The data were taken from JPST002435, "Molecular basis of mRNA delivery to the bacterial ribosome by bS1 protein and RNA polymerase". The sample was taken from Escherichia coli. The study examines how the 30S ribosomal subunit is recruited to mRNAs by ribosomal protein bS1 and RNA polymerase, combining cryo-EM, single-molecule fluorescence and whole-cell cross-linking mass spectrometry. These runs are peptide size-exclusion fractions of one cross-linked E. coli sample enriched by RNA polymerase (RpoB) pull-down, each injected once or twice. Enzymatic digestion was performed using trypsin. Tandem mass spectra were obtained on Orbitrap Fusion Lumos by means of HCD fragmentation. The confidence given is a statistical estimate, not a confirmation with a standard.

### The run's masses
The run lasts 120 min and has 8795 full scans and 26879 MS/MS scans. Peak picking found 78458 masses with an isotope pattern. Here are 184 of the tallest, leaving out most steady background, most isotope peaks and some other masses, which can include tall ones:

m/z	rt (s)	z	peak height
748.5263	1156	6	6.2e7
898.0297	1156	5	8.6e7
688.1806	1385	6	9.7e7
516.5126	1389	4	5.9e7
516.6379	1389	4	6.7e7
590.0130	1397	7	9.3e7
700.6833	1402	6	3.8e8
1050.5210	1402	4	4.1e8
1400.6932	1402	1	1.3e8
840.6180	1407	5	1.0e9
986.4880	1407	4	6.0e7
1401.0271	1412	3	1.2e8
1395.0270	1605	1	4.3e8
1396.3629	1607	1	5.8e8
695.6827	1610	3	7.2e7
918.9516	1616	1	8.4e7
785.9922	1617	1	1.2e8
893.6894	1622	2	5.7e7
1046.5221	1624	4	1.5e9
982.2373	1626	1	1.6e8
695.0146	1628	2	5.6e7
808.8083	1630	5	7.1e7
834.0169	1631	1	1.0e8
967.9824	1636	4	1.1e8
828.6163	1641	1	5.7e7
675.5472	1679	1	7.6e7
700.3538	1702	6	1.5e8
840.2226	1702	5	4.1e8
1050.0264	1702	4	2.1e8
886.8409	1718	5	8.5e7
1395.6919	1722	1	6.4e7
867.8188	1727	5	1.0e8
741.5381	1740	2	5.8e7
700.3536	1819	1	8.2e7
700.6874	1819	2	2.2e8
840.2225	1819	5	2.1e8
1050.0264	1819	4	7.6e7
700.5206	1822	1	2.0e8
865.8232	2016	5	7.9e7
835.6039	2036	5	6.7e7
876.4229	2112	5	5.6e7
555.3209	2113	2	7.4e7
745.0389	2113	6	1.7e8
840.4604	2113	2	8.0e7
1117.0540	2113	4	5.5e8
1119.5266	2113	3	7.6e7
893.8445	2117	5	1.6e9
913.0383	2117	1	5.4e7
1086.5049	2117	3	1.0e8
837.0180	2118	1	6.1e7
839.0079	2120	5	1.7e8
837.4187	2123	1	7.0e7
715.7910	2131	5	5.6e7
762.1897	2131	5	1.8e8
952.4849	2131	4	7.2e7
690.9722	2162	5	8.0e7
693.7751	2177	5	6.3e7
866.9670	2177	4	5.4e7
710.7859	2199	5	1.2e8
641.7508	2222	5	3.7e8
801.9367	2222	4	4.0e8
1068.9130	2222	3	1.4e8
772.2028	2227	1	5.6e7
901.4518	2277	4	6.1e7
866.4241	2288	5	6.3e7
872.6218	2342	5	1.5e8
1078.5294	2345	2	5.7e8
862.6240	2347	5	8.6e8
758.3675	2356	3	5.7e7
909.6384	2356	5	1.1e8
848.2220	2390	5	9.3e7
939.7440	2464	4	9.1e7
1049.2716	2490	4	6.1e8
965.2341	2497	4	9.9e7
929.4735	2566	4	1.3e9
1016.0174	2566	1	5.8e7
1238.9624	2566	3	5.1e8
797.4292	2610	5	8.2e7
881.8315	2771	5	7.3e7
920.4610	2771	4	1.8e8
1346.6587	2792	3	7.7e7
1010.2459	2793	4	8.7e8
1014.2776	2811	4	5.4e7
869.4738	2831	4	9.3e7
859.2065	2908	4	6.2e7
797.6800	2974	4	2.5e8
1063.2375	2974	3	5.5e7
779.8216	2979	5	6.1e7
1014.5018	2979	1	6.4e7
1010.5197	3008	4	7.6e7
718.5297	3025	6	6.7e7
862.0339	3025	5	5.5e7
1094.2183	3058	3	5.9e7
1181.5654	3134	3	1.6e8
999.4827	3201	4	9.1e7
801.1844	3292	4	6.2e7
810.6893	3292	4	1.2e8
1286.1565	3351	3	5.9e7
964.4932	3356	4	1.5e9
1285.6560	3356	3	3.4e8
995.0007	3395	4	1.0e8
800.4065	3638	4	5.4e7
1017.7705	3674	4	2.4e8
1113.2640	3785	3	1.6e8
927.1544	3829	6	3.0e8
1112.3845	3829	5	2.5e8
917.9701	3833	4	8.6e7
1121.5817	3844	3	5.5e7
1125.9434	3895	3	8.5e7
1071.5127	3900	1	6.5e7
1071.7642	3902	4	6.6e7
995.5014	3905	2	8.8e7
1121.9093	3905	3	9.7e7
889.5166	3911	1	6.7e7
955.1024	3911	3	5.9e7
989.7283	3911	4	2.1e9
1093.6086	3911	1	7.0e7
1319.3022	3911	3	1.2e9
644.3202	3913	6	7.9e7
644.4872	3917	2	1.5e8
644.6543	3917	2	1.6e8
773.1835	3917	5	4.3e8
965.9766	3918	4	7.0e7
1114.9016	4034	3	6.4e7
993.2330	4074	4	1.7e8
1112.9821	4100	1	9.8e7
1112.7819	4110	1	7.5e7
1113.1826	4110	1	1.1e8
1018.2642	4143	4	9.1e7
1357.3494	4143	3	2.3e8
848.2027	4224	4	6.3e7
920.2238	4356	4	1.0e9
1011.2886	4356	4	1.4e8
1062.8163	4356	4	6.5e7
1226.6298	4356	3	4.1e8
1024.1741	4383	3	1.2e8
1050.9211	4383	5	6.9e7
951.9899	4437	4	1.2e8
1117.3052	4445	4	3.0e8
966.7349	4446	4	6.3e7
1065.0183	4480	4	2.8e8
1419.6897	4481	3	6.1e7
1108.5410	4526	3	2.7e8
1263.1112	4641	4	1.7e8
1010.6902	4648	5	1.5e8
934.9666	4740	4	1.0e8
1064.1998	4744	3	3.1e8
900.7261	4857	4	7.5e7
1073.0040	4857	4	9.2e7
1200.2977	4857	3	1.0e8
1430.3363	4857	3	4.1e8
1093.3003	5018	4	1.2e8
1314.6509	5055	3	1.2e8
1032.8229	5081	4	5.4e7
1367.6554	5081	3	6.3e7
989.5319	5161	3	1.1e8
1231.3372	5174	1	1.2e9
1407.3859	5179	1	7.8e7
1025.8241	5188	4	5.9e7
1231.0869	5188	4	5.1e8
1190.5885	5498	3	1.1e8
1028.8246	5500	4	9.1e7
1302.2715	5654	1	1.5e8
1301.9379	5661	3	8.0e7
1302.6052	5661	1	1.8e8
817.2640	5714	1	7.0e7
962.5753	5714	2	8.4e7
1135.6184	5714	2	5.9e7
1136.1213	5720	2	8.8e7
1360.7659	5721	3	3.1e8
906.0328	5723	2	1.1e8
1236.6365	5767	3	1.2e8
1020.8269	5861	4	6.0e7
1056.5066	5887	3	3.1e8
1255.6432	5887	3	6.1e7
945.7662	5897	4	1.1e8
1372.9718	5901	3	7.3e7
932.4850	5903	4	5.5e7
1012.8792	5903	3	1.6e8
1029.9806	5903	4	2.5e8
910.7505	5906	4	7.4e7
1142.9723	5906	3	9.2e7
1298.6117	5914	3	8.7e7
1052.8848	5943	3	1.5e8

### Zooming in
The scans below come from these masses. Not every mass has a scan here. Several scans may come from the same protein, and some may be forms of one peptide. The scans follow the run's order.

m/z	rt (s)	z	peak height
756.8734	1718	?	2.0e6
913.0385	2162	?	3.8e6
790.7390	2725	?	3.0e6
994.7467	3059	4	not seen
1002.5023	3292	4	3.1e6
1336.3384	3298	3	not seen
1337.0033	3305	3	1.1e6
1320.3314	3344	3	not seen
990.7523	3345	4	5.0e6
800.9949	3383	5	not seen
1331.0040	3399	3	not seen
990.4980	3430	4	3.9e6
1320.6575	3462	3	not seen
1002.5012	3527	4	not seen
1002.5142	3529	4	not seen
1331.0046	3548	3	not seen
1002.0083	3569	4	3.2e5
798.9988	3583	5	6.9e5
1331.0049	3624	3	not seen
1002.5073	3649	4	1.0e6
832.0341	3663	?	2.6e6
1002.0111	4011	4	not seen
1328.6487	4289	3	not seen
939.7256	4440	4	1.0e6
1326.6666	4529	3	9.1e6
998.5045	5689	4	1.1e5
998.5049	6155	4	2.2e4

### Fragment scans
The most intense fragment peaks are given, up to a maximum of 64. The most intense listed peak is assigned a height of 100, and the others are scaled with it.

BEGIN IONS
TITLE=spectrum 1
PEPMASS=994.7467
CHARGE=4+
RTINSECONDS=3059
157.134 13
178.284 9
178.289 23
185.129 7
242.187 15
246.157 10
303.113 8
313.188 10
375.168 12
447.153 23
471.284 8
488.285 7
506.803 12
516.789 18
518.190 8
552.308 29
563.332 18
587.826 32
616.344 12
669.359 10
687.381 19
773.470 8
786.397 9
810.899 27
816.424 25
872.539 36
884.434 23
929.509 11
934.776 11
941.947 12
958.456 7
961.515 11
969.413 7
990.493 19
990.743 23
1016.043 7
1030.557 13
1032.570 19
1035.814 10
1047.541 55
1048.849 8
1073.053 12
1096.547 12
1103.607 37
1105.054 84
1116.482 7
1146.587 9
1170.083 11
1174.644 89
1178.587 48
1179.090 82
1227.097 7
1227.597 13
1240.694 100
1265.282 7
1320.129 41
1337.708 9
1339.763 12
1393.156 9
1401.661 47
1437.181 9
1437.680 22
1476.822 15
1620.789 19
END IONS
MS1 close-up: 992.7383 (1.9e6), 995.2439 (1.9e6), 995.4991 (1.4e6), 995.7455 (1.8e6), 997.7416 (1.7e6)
Annotated peaks: y2 (246.157), y4 (488.285), y5 (616.344), y6 (687.381), y7 (816.424), y8 (929.509), y9 (1030.557), y11 (1240.694), y12 (1339.763), y13 (1476.822), y17²⁺ (961.515), y19²⁺ (1047.541), y20²⁺ (1105.054), y21²⁺ (1178.587), y24²⁺ (1320.129), y25²⁺ (1401.661), y25³⁺ (934.776), y26²⁺ (1437.181), y26³⁺ (958.456), b2 (185.129), b3 (313.188), b5 (563.332), b7 (773.470), b8 (872.539), b9 (1032.570), b9²⁺ (516.789), b10 (1103.607), b10²⁺ (552.308), b11 (1174.644), b11²⁺ (587.826), b12 (1337.708), b12²⁺ (669.359), b15 (1620.789), b15²⁺ (810.899), b16²⁺ (884.434), b17²⁺ (941.947), y20-CH4SO²⁺ (1073.053), y20-NH3²⁺ (1096.547), y21-CH4SO²⁺ (1146.587), y21-NH3²⁺ (1170.083), y22-H2O²⁺ (1227.097), y22-NH3²⁺ (1227.597), y25-NH3²⁺ (1393.156), a2 (157.134), parent-NH3⁴⁺ (990.493), internal C(cam)AA (303.113), internal YN(-nh3)AD (447.153), parent-NH3⁴⁺ isotope (990.743), y21²⁺ isotope (1179.090), y26²⁺ isotope (1437.680)
Peptide: AIQLHPLVC(cam)AAYN(-nh3)ADFDGDQM(ox)AVHVPLTLEAQLEAR (0.65)

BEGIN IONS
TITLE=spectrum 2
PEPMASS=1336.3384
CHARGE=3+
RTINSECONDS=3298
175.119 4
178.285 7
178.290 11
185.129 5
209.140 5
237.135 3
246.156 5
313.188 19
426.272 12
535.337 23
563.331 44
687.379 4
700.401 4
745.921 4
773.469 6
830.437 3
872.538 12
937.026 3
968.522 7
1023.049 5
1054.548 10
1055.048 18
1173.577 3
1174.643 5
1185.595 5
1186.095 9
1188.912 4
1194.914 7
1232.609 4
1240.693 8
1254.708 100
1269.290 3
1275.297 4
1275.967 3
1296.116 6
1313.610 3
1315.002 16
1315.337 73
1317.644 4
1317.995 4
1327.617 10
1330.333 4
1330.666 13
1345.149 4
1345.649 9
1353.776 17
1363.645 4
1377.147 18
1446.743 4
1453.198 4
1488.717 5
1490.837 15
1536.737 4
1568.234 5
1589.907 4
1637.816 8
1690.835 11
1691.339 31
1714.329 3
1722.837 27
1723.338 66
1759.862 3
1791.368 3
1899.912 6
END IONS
Annotated peaks: y1 (175.119), y2 (246.156), y6 (687.379), y7 (830.437), y11 (1254.708), y12 (1353.776), y13 (1490.837), y13²⁺ (745.921), y14 (1589.907), y17²⁺ (968.522), y19²⁺ (1054.548), y21²⁺ (1185.595), y28²⁺ (1568.234), y31²⁺ (1722.837), y32²⁺ (1791.368), b2 (185.129), b3 (313.188), b4 (426.272), b5 (563.331), b7 (773.469), b8 (872.538), b11 (1174.643), b15 (1637.816), b17 (1899.912), b24²⁺ (1327.617), b25²⁺ (1377.147), y31-CH4SO²⁺ (1690.835), y31-NH3²⁺ (1714.329), a5 (535.337), parent-CH4SO³⁺ (1315.002), parent-H2O³⁺ (1330.333), parent-NH3³⁺ (1330.666), internal VH-CO (209.140), internal VH (237.135), y19²⁺ isotope (1055.048), y21²⁺ isotope (1186.095), parent-CH4SO³⁺ isotope (1315.337), y31-CH4SO²⁺ isotope (1691.339), y31²⁺ isotope (1723.338)
Peptide: AIQLHPLVC(cam)AAYNADFDGDQM(ox)AVHVPLTLE(me)AQLEAR (0.85)

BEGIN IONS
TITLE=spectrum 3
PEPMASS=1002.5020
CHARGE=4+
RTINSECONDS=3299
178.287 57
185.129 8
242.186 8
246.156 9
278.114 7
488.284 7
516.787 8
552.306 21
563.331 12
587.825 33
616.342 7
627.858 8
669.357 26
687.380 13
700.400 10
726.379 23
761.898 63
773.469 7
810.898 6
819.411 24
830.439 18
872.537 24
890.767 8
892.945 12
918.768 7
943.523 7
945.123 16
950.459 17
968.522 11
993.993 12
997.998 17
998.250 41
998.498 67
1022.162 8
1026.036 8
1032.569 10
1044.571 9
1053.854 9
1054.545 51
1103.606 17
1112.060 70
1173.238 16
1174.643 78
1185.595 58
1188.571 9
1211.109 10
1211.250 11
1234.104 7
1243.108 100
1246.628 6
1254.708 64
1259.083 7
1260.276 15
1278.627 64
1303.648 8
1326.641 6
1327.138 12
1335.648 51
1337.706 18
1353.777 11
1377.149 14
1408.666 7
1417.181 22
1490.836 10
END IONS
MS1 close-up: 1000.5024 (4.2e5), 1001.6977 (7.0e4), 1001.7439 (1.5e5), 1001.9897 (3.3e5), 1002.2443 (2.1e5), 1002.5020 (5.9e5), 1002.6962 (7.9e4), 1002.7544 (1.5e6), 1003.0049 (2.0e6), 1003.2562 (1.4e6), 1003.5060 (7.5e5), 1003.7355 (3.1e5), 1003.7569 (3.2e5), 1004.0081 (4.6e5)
Same neutral mass as scan 2, in a different charge state and at about the same time. Shared peaks include scan 2's y6, y7, y11, y12, y13, y17²⁺, y19²⁺ and y21²⁺.
Annotated peaks: y2 (246.156), y4 (488.284), y5 (616.342), y6 (687.380), y7 (830.439), y8 (943.523), y9 (1044.571), y11 (1254.708), y11²⁺ (627.858), y12 (1353.777), y13 (1490.836), y17²⁺ (968.522), y18²⁺ (1026.036), y19²⁺ (1054.545), y20²⁺ (1112.060), y21²⁺ (1185.595), y22²⁺ (1243.108), y23²⁺ (1278.627), y24²⁺ (1335.648), y24³⁺ (890.767), y25²⁺ (1417.181), y25³⁺ (945.123), b2 (185.129), b5 (563.331), b7 (773.469), b8 (872.537), b9 (1032.569), b9²⁺ (516.787), b10 (1103.606), b10²⁺ (552.306), b11 (1174.643), b11²⁺ (587.825), b12 (1337.706), b12²⁺ (669.357), b13²⁺ (726.379), b14²⁺ (761.898), b15²⁺ (819.411), b16²⁺ (892.945), b17²⁺ (950.459), b23²⁺ (1259.083), b25²⁺ (1377.149), b28³⁺ (1022.162), y22-CH4SO²⁺ (1211.109), y22-H2O²⁺ (1234.104), y23-CH4SO²⁺ (1246.628), y24-CH4SO²⁺ (1303.648), y24-H2O²⁺ (1326.641), y24-NH3²⁺ (1327.138), y25-NH3²⁺ (1408.666), b15-NH3²⁺ (810.898), parent-H2O⁴⁺ (997.998), parent-NH3⁴⁺ (998.250), internal YN (278.114), parent-NH3⁴⁺ isotope (998.498)
Peptide: AIQLHPLVC(cam)AAYNADFDGDQM(ox)AVHVPLTLE(me)AQLEAR (0.90)

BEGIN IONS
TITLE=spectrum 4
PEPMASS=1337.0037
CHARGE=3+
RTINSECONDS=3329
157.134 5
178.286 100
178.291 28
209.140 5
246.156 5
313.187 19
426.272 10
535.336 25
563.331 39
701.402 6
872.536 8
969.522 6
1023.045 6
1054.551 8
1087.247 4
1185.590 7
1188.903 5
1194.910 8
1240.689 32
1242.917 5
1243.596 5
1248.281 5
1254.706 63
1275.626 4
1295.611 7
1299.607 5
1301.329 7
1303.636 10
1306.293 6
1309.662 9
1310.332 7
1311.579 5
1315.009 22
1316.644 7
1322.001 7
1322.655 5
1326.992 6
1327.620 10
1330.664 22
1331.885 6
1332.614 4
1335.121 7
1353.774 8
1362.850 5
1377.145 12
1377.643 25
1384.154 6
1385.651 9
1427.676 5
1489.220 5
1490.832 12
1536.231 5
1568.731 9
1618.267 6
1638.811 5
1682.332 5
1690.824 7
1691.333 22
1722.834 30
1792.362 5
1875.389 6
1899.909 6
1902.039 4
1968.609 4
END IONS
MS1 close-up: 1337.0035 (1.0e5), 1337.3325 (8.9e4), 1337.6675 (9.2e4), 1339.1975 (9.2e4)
Annotated peaks: y2 (246.156), y11 (1240.689), y32²⁺ (1792.362), y34³⁺ (1275.626), b3 (313.187), b4 (426.272), b5 (563.331), b8 (872.536), b17 (1899.909), y24-H2O²⁺ (1327.620), a2 (157.134), a5 (535.336)
Peptide: AIQLHPLVC(cam)AAYNADFDGDQM(diox)AVHVPLTLEAQLEAR (0.35)

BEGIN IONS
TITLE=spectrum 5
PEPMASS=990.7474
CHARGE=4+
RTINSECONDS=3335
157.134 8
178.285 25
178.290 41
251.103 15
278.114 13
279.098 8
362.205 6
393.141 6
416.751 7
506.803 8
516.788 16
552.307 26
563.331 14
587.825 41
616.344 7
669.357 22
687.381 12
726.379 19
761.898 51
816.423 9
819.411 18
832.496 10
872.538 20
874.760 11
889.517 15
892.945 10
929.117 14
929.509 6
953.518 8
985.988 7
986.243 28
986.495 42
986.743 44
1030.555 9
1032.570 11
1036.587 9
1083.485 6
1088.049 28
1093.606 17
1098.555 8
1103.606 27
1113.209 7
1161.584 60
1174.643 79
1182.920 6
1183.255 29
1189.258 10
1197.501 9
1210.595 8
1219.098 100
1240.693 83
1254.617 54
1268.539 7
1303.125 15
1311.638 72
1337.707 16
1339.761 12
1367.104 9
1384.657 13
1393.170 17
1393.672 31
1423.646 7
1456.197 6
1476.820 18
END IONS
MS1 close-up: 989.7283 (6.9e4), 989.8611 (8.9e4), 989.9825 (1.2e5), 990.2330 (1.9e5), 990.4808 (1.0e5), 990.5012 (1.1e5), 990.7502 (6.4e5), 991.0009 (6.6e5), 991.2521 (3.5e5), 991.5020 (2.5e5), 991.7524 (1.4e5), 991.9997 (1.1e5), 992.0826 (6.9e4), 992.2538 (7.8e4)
Against scan 3, the neutral mass is about 47.02 Da lighter. Recurring here: that scan's b12, b12²⁺, b13²⁺, b14²⁺, b15²⁺, b16²⁺, y5 and y6. Shifted by that mass, divided by the ion's charge: that scan's y25²⁺ to 1393.672.
Annotated peaks: y5 (616.344), y6 (687.381), y7 (816.423), y8 (929.509), y9 (1030.555), y11 (1240.693), y12 (1339.761), y13 (1476.820), y25²⁺ (1393.672), b5 (563.331), b8 (872.538), b9 (1032.570), b9²⁺ (516.788), b10 (1103.606), b10²⁺ (552.307), b11 (1174.643), b11²⁺ (587.825), b12 (1337.707), b12²⁺ (669.357), b13²⁺ (726.379), b14²⁺ (761.898), b15²⁺ (819.411), b16²⁺ (892.945), y22-H2O²⁺ (1210.595), y24-H2O²⁺ (1303.125), y25-H2O²⁺ (1384.657), y27-NH3²⁺ (1456.197), b20-NH3²⁺ (1083.485), a2 (157.134), parent-H2O⁴⁺ (986.243), parent-NH3⁴⁺ (986.495), internal YN (278.114), parent-NH3⁴⁺ isotope (986.743)
Peptide: AIQLHPLVC(cam)AAYNADFDGDQ(-nh3)MAVHVPLTLEAQLEAR (0.50)

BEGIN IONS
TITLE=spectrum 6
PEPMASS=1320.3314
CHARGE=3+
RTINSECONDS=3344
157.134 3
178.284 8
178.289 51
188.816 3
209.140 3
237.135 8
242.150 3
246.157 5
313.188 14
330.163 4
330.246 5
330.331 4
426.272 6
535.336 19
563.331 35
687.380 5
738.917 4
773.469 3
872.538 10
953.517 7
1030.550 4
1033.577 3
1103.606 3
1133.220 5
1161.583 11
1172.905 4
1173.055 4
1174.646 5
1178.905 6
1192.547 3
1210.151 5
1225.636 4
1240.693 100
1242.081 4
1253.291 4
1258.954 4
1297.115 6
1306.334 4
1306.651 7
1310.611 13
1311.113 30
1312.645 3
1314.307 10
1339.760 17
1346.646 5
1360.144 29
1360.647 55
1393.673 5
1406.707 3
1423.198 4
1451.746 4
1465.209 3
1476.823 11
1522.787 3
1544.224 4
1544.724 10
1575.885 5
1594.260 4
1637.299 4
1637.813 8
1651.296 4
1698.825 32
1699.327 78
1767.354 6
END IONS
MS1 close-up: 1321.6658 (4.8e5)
Annotated peaks: y2 (246.157), y6 (687.380), y9 (1030.550), y11 (1240.693), y12 (1339.760), y13 (1476.823), y13²⁺ (738.917), y14 (1575.885), y17²⁺ (953.517), y21²⁺ (1161.583), y28²⁺ (1544.224), y31²⁺ (1698.825), y32²⁺ (1767.354), y34³⁺ (1258.954), b3 (313.188), b4 (426.272), b5 (563.331), b7 (773.469), b8 (872.538), b10 (1103.606), b11 (1174.646), b13 (1451.746), b14 (1522.787), b15 (1637.813), b22²⁺ (1192.547), b23²⁺ (1242.081), b24²⁺ (1310.611), b25²⁺ (1360.144), b27²⁺ (1465.209), a2 (157.134), a5 (535.336), internal VH-CO (209.140), internal VH (237.135), internal IQ (242.150), b24²⁺ isotope (1311.113), b25²⁺ isotope (1360.647), y28²⁺ isotope (1544.724), y31²⁺ isotope (1699.327)
Peptide: AIQLHPLVC(cam)AAYNADFDGD(-h2o)QMAVHVPLTLEAQLEAR (0.45) or AIQLHPLVC(cam)AAYNADFD(-h2o)GDQMAVHVPLTLEAQLEAR (0.45)

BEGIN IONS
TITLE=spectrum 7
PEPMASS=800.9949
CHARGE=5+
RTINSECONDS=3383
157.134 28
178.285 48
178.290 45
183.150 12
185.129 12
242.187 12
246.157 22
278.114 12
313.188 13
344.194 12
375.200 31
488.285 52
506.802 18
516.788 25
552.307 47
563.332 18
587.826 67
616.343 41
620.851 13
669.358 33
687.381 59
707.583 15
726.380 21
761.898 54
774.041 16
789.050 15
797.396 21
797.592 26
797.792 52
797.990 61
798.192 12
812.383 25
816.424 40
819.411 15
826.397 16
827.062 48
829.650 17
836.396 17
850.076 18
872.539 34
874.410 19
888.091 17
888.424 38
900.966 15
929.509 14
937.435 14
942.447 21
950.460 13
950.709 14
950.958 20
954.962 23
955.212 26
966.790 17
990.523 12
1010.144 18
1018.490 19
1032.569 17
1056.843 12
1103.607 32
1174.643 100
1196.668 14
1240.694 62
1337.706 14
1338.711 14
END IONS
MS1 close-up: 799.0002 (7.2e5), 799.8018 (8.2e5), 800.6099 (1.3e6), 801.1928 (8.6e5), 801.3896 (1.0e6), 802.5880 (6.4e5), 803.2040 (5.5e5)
Relative to scan 3, the neutral mass is about 6.04 Da lighter. Shared peaks include that scan's b13²⁺, b14²⁺, b15²⁺, b17²⁺, y2, y4, y5 and y6.
Annotated peaks: y2 (246.157), y3 (375.200), y4 (488.285), y5 (616.343), y6 (687.381), y6²⁺ (344.194), y7 (816.424), y8 (929.509), y11 (1240.694), y11²⁺ (620.851), y22³⁺ (827.062), y26³⁺ (966.790), b2 (185.129), b3 (313.188), b5 (563.332), b8 (872.539), b9 (1032.569), b9²⁺ (516.788), b10 (1103.607), b10²⁺ (552.307), b11 (1174.643), b11²⁺ (587.826), b12 (1337.706), b12²⁺ (669.358), b13²⁺ (726.380), b14²⁺ (761.898), b15²⁺ (819.411), b17²⁺ (950.460), a2 (157.134), parent-H2O⁵⁺ (797.396), parent-NH3⁵⁺ (797.592), internal YN (278.114), parent-NH3⁵⁺ isotope (797.792), parent-NH3⁵⁺ 2nd isotope (797.990), parent-NH3⁵⁺ 3rd isotope (798.192), b17²⁺ isotope (950.958), b12 isotope (1338.711)
Peptide: AIQLHPLVC(cam)AAYNADFDGDQMAVHVPLTLEAQLEAR + an aluminium ion in place of three protons (+23.958 Da) (site open) (0.90)

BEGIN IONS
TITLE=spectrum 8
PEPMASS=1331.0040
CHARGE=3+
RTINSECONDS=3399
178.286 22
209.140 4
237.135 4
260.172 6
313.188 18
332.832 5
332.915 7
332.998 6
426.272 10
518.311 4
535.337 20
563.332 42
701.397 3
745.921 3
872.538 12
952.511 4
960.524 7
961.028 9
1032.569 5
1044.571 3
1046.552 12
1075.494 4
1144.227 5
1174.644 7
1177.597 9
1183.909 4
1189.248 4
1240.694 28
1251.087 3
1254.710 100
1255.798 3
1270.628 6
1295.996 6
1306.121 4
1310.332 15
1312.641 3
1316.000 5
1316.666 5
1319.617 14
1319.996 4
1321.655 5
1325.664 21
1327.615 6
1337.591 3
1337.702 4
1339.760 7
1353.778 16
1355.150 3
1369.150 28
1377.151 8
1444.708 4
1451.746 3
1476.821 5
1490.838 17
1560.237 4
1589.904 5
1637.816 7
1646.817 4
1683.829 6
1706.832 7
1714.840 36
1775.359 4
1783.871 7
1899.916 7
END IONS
Relative to scan 3, the neutral mass is about 15.99 Da lighter. Shared peaks include scan 3's b8, b9, b11, b12, y9, y11, y12 and y13. Shifted by that mass, divided by the ion's charge: scan 3's b23²⁺ to 1251.087, b25²⁺ to 1369.150, y17²⁺ to 960.524, y19²⁺ to 1046.552, y21²⁺ to 1177.597.
Annotated peaks: y6 (701.397), y9 (1044.571), y11 (1254.710), y12 (1353.778), y13 (1490.838), y13²⁺ (745.921), y14 (1589.904), y17²⁺ (960.524), y19²⁺ (1046.552), y21²⁺ (1177.597), y23²⁺ (1270.628), y26²⁺ (1444.708), y28²⁺ (1560.237), y31²⁺ (1714.840), b3 (313.188), b4 (426.272), b5 (563.332), b8 (872.538), b9 (1032.569), b11 (1174.644), b12 (1337.702), b13 (1451.746), b15 (1637.816), b17 (1899.916), b23²⁺ (1251.087), b24²⁺ (1319.617), b25²⁺ (1369.150), a5 (535.337), internal VH-CO (209.140), internal VH (237.135), y17²⁺ isotope (961.028)
Peptide: AIQLHPLVC(cam)AAYNADFDGDQMAVHVPLTLEAQLE(me)AR (0.50) or AIQLHPLVC(cam)AAYNADFDGDQMAVHVPLTLEAQLEAR(me) (0.35)

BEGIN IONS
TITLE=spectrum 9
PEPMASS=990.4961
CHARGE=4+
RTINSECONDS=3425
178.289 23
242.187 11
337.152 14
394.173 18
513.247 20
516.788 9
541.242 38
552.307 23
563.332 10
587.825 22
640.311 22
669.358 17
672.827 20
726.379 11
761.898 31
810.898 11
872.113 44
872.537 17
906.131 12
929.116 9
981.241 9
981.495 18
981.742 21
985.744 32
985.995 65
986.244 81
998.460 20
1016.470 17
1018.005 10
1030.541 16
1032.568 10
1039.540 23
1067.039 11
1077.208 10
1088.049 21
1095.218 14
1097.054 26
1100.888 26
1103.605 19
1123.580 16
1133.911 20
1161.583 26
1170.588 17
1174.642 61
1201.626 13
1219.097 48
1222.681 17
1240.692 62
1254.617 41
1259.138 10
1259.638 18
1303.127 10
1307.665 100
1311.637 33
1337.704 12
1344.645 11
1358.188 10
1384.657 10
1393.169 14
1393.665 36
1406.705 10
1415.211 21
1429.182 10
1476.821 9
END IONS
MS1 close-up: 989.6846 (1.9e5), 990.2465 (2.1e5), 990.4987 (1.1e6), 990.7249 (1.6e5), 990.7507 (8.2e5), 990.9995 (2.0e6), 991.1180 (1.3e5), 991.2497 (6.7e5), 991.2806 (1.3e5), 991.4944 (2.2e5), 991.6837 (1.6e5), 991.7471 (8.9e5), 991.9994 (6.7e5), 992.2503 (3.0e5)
Annotated peaks: no ion series assigned
Peptide: unassigned

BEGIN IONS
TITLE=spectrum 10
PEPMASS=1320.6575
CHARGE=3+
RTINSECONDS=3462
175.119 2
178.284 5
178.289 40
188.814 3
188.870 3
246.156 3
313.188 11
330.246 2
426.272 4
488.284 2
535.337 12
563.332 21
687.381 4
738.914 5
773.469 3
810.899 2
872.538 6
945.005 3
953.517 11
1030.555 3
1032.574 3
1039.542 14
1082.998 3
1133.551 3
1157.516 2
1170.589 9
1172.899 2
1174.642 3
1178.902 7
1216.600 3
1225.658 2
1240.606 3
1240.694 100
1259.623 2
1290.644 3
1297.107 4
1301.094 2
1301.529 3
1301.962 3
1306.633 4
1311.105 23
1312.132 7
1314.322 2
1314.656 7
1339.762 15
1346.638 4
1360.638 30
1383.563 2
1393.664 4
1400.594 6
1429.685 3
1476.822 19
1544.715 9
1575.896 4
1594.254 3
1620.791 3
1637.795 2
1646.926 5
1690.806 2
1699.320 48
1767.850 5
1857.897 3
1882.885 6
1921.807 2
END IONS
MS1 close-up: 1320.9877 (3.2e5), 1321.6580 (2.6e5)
Relative to scan 7, this peptide measures about 40.99 Da lighter. Recurring here: scan 7's b5, b8, b9, b11, y2, y4, y6 and y11.
Annotated peaks: y1 (175.119), y2 (246.156), y4 (488.284), y6 (687.381), y9 (1030.555), y11 (1240.694), y12 (1339.762), y13 (1476.822), y13²⁺ (738.914), y14 (1575.896), y15 (1646.926), y17²⁺ (953.517), y19²⁺ (1039.542), y21²⁺ (1170.589), y24²⁺ (1312.132), y25²⁺ (1393.664), y28²⁺ (1544.715), y29²⁺ (1594.254), y31²⁺ (1699.320), y33³⁺ (1216.600), b3 (313.188), b4 (426.272), b5 (563.332), b7 (773.469), b8 (872.538), b9 (1032.574), b11 (1174.642), b15 (1620.791), b15²⁺ (810.899), b16 (1767.850), b17 (1882.885), b21²⁺ (1157.516), b24²⁺ (1311.105), b25²⁺ (1360.638), b34²⁺ (1857.897), y17-NH3²⁺ (945.005), y31-NH3²⁺ (1690.806), b20-H2O²⁺ (1082.998), a5 (535.337), parent-H2O³⁺ (1314.656)
Peptide: AIQLHPLVC(cam)AAYN(-nh3)ADFDGDQMAVHVPLTLEAQLEAR (0.70)

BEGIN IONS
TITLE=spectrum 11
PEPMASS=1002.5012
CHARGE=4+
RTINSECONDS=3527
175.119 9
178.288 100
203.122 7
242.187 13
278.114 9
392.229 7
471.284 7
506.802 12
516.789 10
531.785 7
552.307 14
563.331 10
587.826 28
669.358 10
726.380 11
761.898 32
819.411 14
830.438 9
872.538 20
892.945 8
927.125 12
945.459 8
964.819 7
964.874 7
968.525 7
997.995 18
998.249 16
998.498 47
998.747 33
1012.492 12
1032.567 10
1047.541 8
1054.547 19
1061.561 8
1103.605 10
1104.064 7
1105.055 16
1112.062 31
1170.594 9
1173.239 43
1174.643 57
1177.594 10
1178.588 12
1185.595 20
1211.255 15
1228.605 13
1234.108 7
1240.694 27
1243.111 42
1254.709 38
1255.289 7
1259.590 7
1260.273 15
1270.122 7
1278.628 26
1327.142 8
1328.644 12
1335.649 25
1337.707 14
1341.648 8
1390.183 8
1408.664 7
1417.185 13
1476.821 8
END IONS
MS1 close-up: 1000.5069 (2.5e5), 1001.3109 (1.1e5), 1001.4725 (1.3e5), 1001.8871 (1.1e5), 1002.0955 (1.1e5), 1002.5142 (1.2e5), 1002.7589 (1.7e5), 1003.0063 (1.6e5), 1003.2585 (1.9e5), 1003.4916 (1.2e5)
Annotated peaks: y1 (175.119), y7 (830.438), y11 (1254.709), y17²⁺ (968.525), y19²⁺ (1054.547), y20²⁺ (1112.062), y21²⁺ (1185.595), y22²⁺ (1243.111), y23²⁺ (1278.628), y24²⁺ (1335.649), y25²⁺ (1417.185), b5 (563.331), b8 (872.538), b9 (1032.567), b9²⁺ (516.789), b10 (1103.605), b10²⁺ (552.307), b11 (1174.643), b11²⁺ (587.826), b12 (1337.707), b12²⁺ (669.358), b13²⁺ (726.380), b14²⁺ (761.898), b15²⁺ (819.411), b16²⁺ (892.945), y22-H2O²⁺ (1234.108), y23-NH3²⁺ (1270.122), y24-NH3²⁺ (1327.142), y25-NH3²⁺ (1408.664), parent-H2O⁴⁺ (997.995), parent-NH3⁴⁺ (998.249), internal YN (278.114), internal LTLE(me) (471.284), parent-NH3⁴⁺ isotope (998.498), parent-NH3⁴⁺ 2nd isotope (998.747)
Peptide: AIQLHPLVC(cam)AAYNADFDGDQM(ox)AVHVPLTLE(me)AQLEAR (0.20) or AIQLHPLVC(cam)AAYNADFDGDQM(ox)AVHVPLTLEAQLE(me)AR (0.15)

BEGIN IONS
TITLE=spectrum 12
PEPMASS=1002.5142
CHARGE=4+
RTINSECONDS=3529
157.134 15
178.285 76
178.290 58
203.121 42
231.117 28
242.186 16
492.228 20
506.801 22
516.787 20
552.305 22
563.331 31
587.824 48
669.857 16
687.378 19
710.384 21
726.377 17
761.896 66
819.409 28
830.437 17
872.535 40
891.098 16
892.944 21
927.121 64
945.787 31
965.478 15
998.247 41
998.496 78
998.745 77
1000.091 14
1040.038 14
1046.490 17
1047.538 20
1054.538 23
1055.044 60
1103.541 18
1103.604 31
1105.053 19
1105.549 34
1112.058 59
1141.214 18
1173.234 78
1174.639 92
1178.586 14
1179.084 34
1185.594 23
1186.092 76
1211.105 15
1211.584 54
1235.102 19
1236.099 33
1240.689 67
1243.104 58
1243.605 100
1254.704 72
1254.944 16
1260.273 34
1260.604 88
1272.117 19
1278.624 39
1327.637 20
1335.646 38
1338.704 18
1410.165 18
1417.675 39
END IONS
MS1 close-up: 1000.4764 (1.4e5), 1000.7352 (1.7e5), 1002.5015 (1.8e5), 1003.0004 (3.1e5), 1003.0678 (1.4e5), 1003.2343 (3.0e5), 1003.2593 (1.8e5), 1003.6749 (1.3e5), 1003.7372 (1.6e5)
Annotated peaks: no ion series assigned
Peptide: no peptide assigned

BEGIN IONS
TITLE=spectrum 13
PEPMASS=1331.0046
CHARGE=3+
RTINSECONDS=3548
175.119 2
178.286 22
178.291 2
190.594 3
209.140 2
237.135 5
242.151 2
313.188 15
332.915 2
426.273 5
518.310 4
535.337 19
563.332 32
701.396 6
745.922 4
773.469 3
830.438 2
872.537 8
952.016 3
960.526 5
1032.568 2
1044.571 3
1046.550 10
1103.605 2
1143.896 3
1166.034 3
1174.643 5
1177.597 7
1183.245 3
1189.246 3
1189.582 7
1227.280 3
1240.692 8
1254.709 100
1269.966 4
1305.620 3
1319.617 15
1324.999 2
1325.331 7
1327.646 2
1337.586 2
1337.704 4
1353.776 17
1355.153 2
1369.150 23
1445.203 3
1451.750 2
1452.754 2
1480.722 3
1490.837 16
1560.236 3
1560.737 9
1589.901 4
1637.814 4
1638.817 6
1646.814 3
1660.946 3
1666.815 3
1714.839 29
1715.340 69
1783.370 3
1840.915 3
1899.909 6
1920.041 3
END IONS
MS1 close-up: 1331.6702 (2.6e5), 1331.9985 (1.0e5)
Against scan 3, the neutral mass is about 15.99 Da lighter. Shared peaks include scan 3's b10, b11, b12, y7, y9, y11, y12 and y13. Moved by the same mass, divided by the ion's charge: that scan's b25²⁺ to 1369.150, y17²⁺ to 960.526, y19²⁺ to 1046.550, y21²⁺ to 1177.597, y24²⁺ to 1327.646.
Annotated peaks: y1 (175.119), y6 (701.396), y7 (830.438), y9 (1044.571), y11 (1254.709), y12 (1353.776), y13 (1490.837), y13²⁺ (745.922), y14 (1589.901), y15 (1660.946), y17 (1920.041), y17²⁺ (960.526), y19²⁺ (1046.550), y21²⁺ (1177.597), y24²⁺ (1327.646), y28²⁺ (1560.236), y31²⁺ (1714.839), y32²⁺ (1783.370), b3 (313.188), b4 (426.273), b5 (563.332), b7 (773.469), b8 (872.537), b9 (1032.568), b10 (1103.605), b11 (1174.643), b12 (1337.704), b13 (1451.750), b15 (1637.814), b17 (1899.909), b21²⁺ (1166.034), b24²⁺ (1319.617), b25²⁺ (1369.150), y17-NH3²⁺ (952.016), a5 (535.337), parent-H2O³⁺ (1324.999), parent-NH3³⁺ (1325.331), internal VH-CO (209.140), internal VH (237.135), internal IQ (242.151), b13 isotope (1452.754), y28²⁺ isotope (1560.737), b15 isotope (1638.817), y31²⁺ isotope (1715.340)
Peptide: AIQLHPLVC(cam)AAYNADFDGDQMAVHVPLTLEAQLE(me)AR (0.80)

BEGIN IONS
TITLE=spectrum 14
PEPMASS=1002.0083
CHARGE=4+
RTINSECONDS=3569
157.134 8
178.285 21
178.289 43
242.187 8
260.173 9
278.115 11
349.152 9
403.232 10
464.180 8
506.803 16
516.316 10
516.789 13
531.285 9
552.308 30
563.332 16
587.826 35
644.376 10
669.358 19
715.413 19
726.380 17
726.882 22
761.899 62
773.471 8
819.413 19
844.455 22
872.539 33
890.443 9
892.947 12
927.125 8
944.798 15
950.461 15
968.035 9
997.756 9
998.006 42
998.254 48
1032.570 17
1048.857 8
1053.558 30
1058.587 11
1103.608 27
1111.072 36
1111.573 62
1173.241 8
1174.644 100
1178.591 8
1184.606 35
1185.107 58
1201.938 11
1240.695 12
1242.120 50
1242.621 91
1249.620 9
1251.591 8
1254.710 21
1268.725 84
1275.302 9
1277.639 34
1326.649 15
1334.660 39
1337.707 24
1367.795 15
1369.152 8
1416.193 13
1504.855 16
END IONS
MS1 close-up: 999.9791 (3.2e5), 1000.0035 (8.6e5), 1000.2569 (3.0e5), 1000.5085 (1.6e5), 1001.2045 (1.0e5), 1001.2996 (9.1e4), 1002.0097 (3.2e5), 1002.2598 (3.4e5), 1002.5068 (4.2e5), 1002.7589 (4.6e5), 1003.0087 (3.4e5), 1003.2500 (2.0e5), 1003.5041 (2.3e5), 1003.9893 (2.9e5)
Against scan 3, the neutral mass is about 1.97 Da lighter. The peaks in common include scan 3's b11²⁺, b12, b12²⁺, b13²⁺, b14²⁺, b15²⁺, b16²⁺ and b17²⁺. Moved by the same mass, divided by the ion's charge: scan 3's y19²⁺ to 1053.558, y20²⁺ to 1111.072, y21²⁺ to 1184.606, y22²⁺ to 1242.120, y23²⁺ to 1277.639.
Annotated peaks: y2 (260.173), y3 (403.232), y4 (516.316), y5 (644.376), y6 (715.413), y7 (844.455), y9 (1058.587), y11 (1268.725), y12 (1367.795), y13 (1504.855), y19²⁺ (1053.558), y20²⁺ (1111.072), y21²⁺ (1184.606), y22²⁺ (1242.120), y23²⁺ (1277.639), y24²⁺ (1334.660), y25²⁺ (1416.193), b5 (563.332), b7 (773.471), b8 (872.539), b9 (1032.570), b9²⁺ (516.789), b10 (1103.608), b10²⁺ (552.308), b11 (1174.644), b11²⁺ (587.826), b12 (1337.707), b12²⁺ (669.358), b13²⁺ (726.380), b14²⁺ (761.899), b15²⁺ (819.413), b16²⁺ (892.947), b17²⁺ (950.461), b25²⁺ (1369.152), a2 (157.134), parent-NH3⁴⁺ (997.756), internal YN (278.115), internal AYN (349.152), internal YNAD (464.180), b13²⁺ isotope (726.882), parent-NH3⁴⁺ isotope (998.006), parent-NH3⁴⁺ 2nd isotope (998.254), y20²⁺ isotope (1111.573), y21²⁺ isotope (1185.107), y22²⁺ isotope (1242.621)
Peptide: AIQLHPLVC(cam)AAYNADFDGDQMAVHVPLTLEAQLE(me)AR(me) (0.90)

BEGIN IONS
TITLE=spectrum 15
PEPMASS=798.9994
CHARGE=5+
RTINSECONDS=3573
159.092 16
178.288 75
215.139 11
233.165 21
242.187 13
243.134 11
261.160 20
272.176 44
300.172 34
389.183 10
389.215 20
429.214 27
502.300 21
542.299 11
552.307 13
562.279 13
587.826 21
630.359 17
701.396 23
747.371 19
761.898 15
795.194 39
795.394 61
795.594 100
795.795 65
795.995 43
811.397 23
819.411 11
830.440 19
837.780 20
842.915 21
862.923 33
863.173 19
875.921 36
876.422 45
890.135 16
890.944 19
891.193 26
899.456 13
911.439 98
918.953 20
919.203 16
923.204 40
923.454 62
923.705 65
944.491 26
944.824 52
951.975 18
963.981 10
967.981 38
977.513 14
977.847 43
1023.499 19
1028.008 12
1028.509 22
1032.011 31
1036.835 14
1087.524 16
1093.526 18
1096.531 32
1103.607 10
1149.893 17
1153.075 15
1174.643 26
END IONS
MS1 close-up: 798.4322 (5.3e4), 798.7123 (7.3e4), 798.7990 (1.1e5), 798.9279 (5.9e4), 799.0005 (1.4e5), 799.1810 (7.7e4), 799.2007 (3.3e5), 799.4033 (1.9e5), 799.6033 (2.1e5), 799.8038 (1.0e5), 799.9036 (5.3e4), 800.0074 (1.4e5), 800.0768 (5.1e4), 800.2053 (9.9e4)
Annotated peaks: y3 (389.215), y4 (502.300), y5 (630.359), y6 (701.396), y7 (830.440), b10 (1103.607), b10²⁺ (552.307), b11 (1174.643), b11²⁺ (587.826), b14²⁺ (761.898), b15²⁺ (819.411), parent-NH3⁵⁺ (795.594), parent-NH3⁵⁺ isotope (795.795), parent-NH3⁵⁺ 2nd isotope (795.995)
Peptide: AIQLHPLVC(cam)AAYNADFDGDQMAVHVPLTLEAQLE(me)AR (0.35)

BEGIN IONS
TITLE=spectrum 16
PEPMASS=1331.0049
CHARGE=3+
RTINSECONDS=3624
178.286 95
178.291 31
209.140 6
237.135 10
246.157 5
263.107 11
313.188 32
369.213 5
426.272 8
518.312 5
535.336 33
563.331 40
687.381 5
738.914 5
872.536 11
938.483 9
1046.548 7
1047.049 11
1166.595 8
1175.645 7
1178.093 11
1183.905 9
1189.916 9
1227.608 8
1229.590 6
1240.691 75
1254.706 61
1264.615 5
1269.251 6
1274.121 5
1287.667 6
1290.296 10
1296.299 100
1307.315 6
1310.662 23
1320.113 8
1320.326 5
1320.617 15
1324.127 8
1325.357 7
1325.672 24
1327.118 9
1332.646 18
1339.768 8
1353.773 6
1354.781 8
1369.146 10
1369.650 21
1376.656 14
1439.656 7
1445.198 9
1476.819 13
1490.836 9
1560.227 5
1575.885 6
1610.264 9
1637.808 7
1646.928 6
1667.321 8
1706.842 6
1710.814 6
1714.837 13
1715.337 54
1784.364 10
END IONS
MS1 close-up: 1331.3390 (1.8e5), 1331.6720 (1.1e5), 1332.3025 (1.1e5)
Annotated peaks: no ion series assigned
Peptide: unassigned

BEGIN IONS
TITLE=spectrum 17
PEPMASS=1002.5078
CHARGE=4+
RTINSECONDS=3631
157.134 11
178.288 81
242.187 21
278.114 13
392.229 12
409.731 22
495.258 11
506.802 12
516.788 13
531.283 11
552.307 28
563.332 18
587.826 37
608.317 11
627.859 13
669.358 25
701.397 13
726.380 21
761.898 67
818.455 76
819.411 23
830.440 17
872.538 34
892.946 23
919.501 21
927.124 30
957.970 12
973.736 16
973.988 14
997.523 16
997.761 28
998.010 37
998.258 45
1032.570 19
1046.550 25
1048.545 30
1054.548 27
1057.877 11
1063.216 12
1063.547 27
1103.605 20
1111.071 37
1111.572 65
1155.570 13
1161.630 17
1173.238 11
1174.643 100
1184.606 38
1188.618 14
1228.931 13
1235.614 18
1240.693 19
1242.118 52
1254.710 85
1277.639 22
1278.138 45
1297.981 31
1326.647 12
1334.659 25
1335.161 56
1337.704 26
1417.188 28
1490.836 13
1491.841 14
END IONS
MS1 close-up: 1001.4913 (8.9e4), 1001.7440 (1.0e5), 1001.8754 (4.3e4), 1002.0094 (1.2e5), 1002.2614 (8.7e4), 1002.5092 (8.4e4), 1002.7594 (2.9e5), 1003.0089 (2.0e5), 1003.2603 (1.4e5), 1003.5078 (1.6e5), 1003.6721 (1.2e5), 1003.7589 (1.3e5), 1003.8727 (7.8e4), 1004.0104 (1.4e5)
Annotated peaks: y6 (701.397), y7 (830.440), y11 (1254.710), y11²⁺ (627.859), y13 (1490.836), y19²⁺ (1054.548), y25²⁺ (1417.188), b5 (563.332), b8 (872.538), b9 (1032.570), b9²⁺ (516.788), b10 (1103.605), b10²⁺ (552.307), b11 (1174.643), b11²⁺ (587.826), b12 (1337.704), b12²⁺ (669.358), b13²⁺ (726.380), b14²⁺ (761.898), b15²⁺ (819.411), b16²⁺ (892.946), y24-H2O²⁺ (1326.647), a2 (157.134), parent-H2O⁴⁺ (998.010), internal YN (278.114), parent-H2O⁴⁺ isotope (998.258), y13 isotope (1491.841)
Peptide: AIQLHPLVC(cam)AAYNADFDGDQM(ox)AVHVPLTLEAQLE(me)AR (0.35)

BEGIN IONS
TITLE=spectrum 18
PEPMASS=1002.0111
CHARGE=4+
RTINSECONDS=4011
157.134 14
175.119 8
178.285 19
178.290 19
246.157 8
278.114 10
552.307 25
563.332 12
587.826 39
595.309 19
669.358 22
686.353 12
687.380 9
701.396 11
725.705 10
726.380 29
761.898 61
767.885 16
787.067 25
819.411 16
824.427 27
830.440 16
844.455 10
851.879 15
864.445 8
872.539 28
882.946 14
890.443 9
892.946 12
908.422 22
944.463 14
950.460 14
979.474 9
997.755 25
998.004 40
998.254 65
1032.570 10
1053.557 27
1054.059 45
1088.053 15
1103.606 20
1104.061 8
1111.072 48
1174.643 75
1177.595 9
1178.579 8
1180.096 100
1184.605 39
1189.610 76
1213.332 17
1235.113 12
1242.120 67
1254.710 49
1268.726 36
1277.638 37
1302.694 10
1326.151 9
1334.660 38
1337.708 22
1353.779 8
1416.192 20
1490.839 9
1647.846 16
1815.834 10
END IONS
Annotated peaks: no ion series assigned
Peptide: no reliable match

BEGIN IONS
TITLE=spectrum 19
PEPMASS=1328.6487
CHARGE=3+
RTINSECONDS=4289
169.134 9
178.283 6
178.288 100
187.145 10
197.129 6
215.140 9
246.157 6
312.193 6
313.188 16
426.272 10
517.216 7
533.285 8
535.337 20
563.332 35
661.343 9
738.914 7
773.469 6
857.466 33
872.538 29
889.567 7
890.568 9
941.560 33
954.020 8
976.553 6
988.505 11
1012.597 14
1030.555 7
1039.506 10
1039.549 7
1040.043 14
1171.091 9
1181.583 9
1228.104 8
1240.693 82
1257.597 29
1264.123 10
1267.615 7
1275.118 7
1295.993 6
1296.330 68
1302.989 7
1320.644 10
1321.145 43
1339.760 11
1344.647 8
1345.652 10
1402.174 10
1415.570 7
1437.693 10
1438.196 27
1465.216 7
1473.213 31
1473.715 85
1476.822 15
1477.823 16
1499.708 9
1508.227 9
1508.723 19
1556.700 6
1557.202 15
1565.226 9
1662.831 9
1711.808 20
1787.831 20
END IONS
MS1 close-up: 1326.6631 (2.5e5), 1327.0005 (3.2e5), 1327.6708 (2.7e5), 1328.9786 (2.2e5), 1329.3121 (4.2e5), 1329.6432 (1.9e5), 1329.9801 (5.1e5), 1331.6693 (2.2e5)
Annotated peaks: y2 (246.157), y9 (1030.555), y11 (1240.693), y12 (1339.760), y13 (1476.822), y13²⁺ (738.914), y19²⁺ (1039.549), y22²⁺ (1228.104), y24²⁺ (1320.644), y25²⁺ (1402.174), y26²⁺ (1437.693), y27²⁺ (1473.213), b3 (313.188), b4 (426.272), b5 (563.332), a5 (535.337), internal PLT (312.193), y19²⁺ isotope (1040.043), y26²⁺ isotope (1438.196), y27²⁺ isotope (1473.715), y13 isotope (1477.823)
Peptide: AIQLHP(ox)LVC(triox)AAYNADFDGDQMAVHVPLTLEAQLEAR (0.30) or AIQLHPLVC(triox)AAYNADFDGDQM(ox)AVHVPLTLEAQLEAR (0.05)

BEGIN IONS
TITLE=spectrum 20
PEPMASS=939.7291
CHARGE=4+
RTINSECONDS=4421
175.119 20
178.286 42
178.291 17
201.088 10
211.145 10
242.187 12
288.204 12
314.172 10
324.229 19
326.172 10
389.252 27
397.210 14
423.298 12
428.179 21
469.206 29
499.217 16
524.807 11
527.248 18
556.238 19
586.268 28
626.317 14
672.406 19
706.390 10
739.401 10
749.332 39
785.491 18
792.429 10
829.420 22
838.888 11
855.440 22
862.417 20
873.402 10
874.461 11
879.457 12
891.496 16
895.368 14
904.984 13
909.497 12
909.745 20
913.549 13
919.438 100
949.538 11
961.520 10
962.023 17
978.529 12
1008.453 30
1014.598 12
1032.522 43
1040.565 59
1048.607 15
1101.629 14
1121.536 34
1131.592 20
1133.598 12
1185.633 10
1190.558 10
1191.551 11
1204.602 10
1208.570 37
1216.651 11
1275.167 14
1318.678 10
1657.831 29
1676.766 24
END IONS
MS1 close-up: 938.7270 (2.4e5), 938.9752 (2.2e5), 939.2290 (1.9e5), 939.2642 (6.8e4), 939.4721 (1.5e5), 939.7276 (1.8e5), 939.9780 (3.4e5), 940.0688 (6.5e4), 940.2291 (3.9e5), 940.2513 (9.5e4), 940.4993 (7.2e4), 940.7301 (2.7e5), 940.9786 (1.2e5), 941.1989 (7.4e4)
Annotated peaks: y1 (175.119), y4 (586.268), y5 (749.332), y6 (862.417), y7 (919.438), y8 (1032.522), y9 (1131.592), y14 (1657.831), y14²⁺ (829.420), y18²⁺ (1040.565), y20²⁺ (1133.598), b8 (895.368), b9 (1008.453), b10 (1121.536), b11 (1208.570), b16 (1676.766), y7-CH4SO (855.440), b11-H2O (1190.558), b11-NH3 (1191.551), internal PI (211.145), internal DVV (314.172), internal PII (324.229), internal GEPI (397.210), internal PIIV (423.298), internal PSQD (428.179), internal PANGE (469.206), internal PSQDV (527.248), internal PSQDVV (626.317)
Peptide: ALMM(diox)STNNILSPANGEPIIVPSQDVVLGLYYM(ox)TR (0.20) or ALM(diox)MSTNNILSPANGEPIIVPSQDVVLGLYYM(ox)TR (0.20)

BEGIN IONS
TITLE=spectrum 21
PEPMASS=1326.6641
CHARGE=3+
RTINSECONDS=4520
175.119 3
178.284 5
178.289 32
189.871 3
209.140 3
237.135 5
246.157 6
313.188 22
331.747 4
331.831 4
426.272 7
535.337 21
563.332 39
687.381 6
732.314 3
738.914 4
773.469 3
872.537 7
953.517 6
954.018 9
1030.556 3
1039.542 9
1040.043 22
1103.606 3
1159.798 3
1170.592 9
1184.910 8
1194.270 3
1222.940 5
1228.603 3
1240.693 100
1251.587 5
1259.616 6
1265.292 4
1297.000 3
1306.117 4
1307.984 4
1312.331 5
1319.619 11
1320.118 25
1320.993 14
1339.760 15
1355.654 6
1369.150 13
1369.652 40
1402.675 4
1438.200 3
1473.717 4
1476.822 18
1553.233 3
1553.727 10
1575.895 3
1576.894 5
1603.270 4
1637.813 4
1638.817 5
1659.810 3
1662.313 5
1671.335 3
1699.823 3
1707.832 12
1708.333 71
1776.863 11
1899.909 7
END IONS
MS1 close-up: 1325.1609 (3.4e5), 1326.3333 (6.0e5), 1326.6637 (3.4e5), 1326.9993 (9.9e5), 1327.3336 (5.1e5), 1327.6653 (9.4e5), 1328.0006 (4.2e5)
Relative to scan 7, this peptide measures about 22.97 Da lighter. The peaks in common include scan 7's b3, b5, b8, b10, y2, y6 and y11.
Annotated peaks: y1 (175.119), y2 (246.157), y6 (687.381), y9 (1030.556), y11 (1240.693), y12 (1339.760), y13 (1476.822), y13²⁺ (738.914), y14 (1575.895), y17²⁺ (953.517), y19²⁺ (1039.542), y21²⁺ (1170.592), y25²⁺ (1402.675), y26²⁺ (1438.200), y27²⁺ (1473.717), y28²⁺ (1553.727), y29²⁺ (1603.270), y30²⁺ (1659.810), y31²⁺ (1708.333), y32²⁺ (1776.863), y34³⁺ (1265.292), b3 (313.188), b4 (426.272), b5 (563.332), b7 (773.469), b8 (872.537), b10 (1103.606), b23²⁺ (1251.587), b24²⁺ (1320.118), b25²⁺ (1369.652), y31-NH3²⁺ (1699.823), a5 (535.337), parent-NH3³⁺ (1320.993), internal VH-CO (209.140), internal VH (237.135), y17²⁺ isotope (954.018), y19²⁺ isotope (1040.043), y14 isotope (1576.894)
Peptide: AIQLHPLVC(cam)AAYN(deam)ADFDGDQMAVHVPLTLEAQLEAR (0.65) or AIQLHPLVC(cam)AAYNADFDGDQ(deam)MAVHVPLTLEAQLEAR (0.25)

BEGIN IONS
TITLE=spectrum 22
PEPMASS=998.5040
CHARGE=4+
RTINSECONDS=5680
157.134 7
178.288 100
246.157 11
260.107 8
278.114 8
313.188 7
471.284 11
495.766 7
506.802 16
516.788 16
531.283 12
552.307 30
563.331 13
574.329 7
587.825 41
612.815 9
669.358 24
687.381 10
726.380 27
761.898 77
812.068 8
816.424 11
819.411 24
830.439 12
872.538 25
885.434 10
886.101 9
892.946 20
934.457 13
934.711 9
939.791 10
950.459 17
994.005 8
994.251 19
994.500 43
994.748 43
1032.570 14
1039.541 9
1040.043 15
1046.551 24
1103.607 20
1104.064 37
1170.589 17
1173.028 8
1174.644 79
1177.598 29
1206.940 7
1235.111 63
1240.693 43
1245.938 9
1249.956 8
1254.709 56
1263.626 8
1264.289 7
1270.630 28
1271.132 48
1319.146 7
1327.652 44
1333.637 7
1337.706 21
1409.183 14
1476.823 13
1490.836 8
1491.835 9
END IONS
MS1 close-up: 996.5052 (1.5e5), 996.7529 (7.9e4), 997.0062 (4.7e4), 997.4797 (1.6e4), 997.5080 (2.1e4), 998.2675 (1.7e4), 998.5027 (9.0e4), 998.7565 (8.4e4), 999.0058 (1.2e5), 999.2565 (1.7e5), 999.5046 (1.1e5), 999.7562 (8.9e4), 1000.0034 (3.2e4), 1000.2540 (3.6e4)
Annotated peaks: y2 (246.157), y6 (687.381), y7 (816.424), y11 (1240.693), y13 (1476.823), y19²⁺ (1046.551), y20²⁺ (1104.064), y21²⁺ (1177.598), y22²⁺ (1235.111), y23²⁺ (1270.630), y24²⁺ (1327.652), y24³⁺ (885.434), y25²⁺ (1409.183), y25³⁺ (939.791), b3 (313.188), b5 (563.331), b8 (872.538), b9 (1032.570), b9²⁺ (516.788), b10 (1103.607), b10²⁺ (552.307), b11 (1174.644), b11²⁺ (587.825), b12 (1337.706), b12²⁺ (669.358), b13²⁺ (726.380), b14²⁺ (761.898), b15²⁺ (819.411), b16²⁺ (892.946), b17²⁺ (950.459), y24-NH3²⁺ (1319.146), a2 (157.134), parent-H2O⁴⁺ (994.005), parent-NH3⁴⁺ (994.251), internal VC(cam) (260.107), internal YN (278.114), parent-NH3⁴⁺ isotope (994.500), parent-NH3⁴⁺ 2nd isotope (994.748), y23²⁺ isotope (1271.132)
Peptide: AIQLHPLVC(cam)AAYNADFDGD(me)QMAVHVPLTLEAQLEAR (0.15) or AIQLHPLVC(cam)AAYNADFDGDQMAVHVPLTLE(me)AQLEAR (0.15)

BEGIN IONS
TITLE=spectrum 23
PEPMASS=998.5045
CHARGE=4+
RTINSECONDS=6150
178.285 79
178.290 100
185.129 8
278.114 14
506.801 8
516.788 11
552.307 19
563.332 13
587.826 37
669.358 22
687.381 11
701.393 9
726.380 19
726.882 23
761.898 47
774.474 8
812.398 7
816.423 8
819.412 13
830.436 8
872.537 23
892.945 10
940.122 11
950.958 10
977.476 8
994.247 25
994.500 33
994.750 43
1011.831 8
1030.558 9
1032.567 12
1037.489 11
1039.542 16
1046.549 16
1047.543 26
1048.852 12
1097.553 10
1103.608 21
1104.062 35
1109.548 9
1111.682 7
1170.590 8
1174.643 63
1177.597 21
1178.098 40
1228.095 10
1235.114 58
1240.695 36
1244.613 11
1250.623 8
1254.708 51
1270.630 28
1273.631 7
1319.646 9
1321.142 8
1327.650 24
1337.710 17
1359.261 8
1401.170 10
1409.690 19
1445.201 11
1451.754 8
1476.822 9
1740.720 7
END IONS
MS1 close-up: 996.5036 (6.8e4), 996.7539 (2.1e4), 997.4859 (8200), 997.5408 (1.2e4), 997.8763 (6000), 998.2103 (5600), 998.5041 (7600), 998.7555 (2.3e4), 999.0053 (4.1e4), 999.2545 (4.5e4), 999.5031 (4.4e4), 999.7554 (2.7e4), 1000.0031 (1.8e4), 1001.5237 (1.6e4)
Annotated peaks: no ion series assigned
Peptide: none found

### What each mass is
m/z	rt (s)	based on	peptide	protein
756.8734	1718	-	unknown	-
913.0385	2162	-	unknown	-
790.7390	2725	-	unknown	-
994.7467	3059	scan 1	AIQLHPLVC(cam)AAYN(-nh3)ADFDGDQM(ox)AVHVPLTLEAQLEAR (uncertain)	rpoC, if the peptide is right
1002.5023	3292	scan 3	AIQLHPLVC(cam)AAYNADFDGDQM(ox)AVHVPLTLE(me)AQLEAR	rpoC
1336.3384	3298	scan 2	AIQLHPLVC(cam)AAYNADFDGDQM(ox)AVHVPLTLE(me)AQLEAR	rpoC
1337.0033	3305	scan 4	AIQLHPLVC(cam)AAYNADFDGDQM(diox)AVHVPLTLEAQLEAR (only a guess)	rpoC, if the peptide is right
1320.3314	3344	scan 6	AIQLHPLVC(cam)AAYNADFDGD(-h2o)QMAVHVPLTLEAQLEAR (site uncertain)	rpoC
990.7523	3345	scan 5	AIQLHPLVC(cam)AAYNADFDGDQ(-nh3)MAVHVPLTLEAQLEAR (uncertain)	rpoC, if the peptide is right
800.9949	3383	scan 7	AIQLHPLVC(cam)AAYNADFDGDQMAVHVPLTLEAQLEAR with an aluminium ion in place of three protons (+23.958 Da) (unlocalised)	rpoC
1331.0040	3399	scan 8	AIQLHPLVC(cam)AAYNADFDGDQMAVHVPLTLEAQLE(me)AR (site uncertain)	rpoC
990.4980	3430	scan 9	unknown	-
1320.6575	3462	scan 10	AIQLHPLVC(cam)AAYN(-nh3)ADFDGDQMAVHVPLTLEAQLEAR (uncertain)	rpoC, if the peptide is right
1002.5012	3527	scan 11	AIQLHPLVC(cam)AAYNADFDGDQM(ox)AVHVPLTLE(me)AQLEAR (only a guess)	rpoC, if the peptide is right
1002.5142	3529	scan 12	unknown	-
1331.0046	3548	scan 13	AIQLHPLVC(cam)AAYNADFDGDQMAVHVPLTLEAQLE(me)AR (uncertain)	rpoC, if the peptide is right
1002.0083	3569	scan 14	AIQLHPLVC(cam)AAYNADFDGDQMAVHVPLTLEAQLE(me)AR(me)	rpoC
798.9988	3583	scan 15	AIQLHPLVC(cam)AAYNADFDGDQMAVHVPLTLEAQLE(me)AR (only a guess)	rpoC, if the peptide is right
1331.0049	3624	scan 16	unknown	-
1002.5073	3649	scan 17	AIQLHPLVC(cam)AAYNADFDGDQM(ox)AVHVPLTLEAQLE(me)AR (only a guess)	rpoC, if the peptide is right
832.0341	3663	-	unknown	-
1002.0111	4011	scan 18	unknown	-
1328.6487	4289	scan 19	AIQLHP(ox)LVC(triox)AAYNADFDGDQMAVHVPLTLEAQLEAR (only a guess)	rpoC, if the peptide is right
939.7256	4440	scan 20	ALMM(diox)STNNILSPANGEPIIVPSQDVVLGLYYM(ox)TR (only a guess)	rpoC, if the peptide is right
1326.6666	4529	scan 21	AIQLHPLVC(cam)AAYN(deam)ADFDGDQMAVHVPLTLEAQLEAR (site uncertain)	rpoC
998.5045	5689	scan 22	AIQLHPLVC(cam)AAYNADFDGD(me)QMAVHVPLTLEAQLEAR (only a guess)	rpoC, if the peptide is right
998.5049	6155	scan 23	unknown	-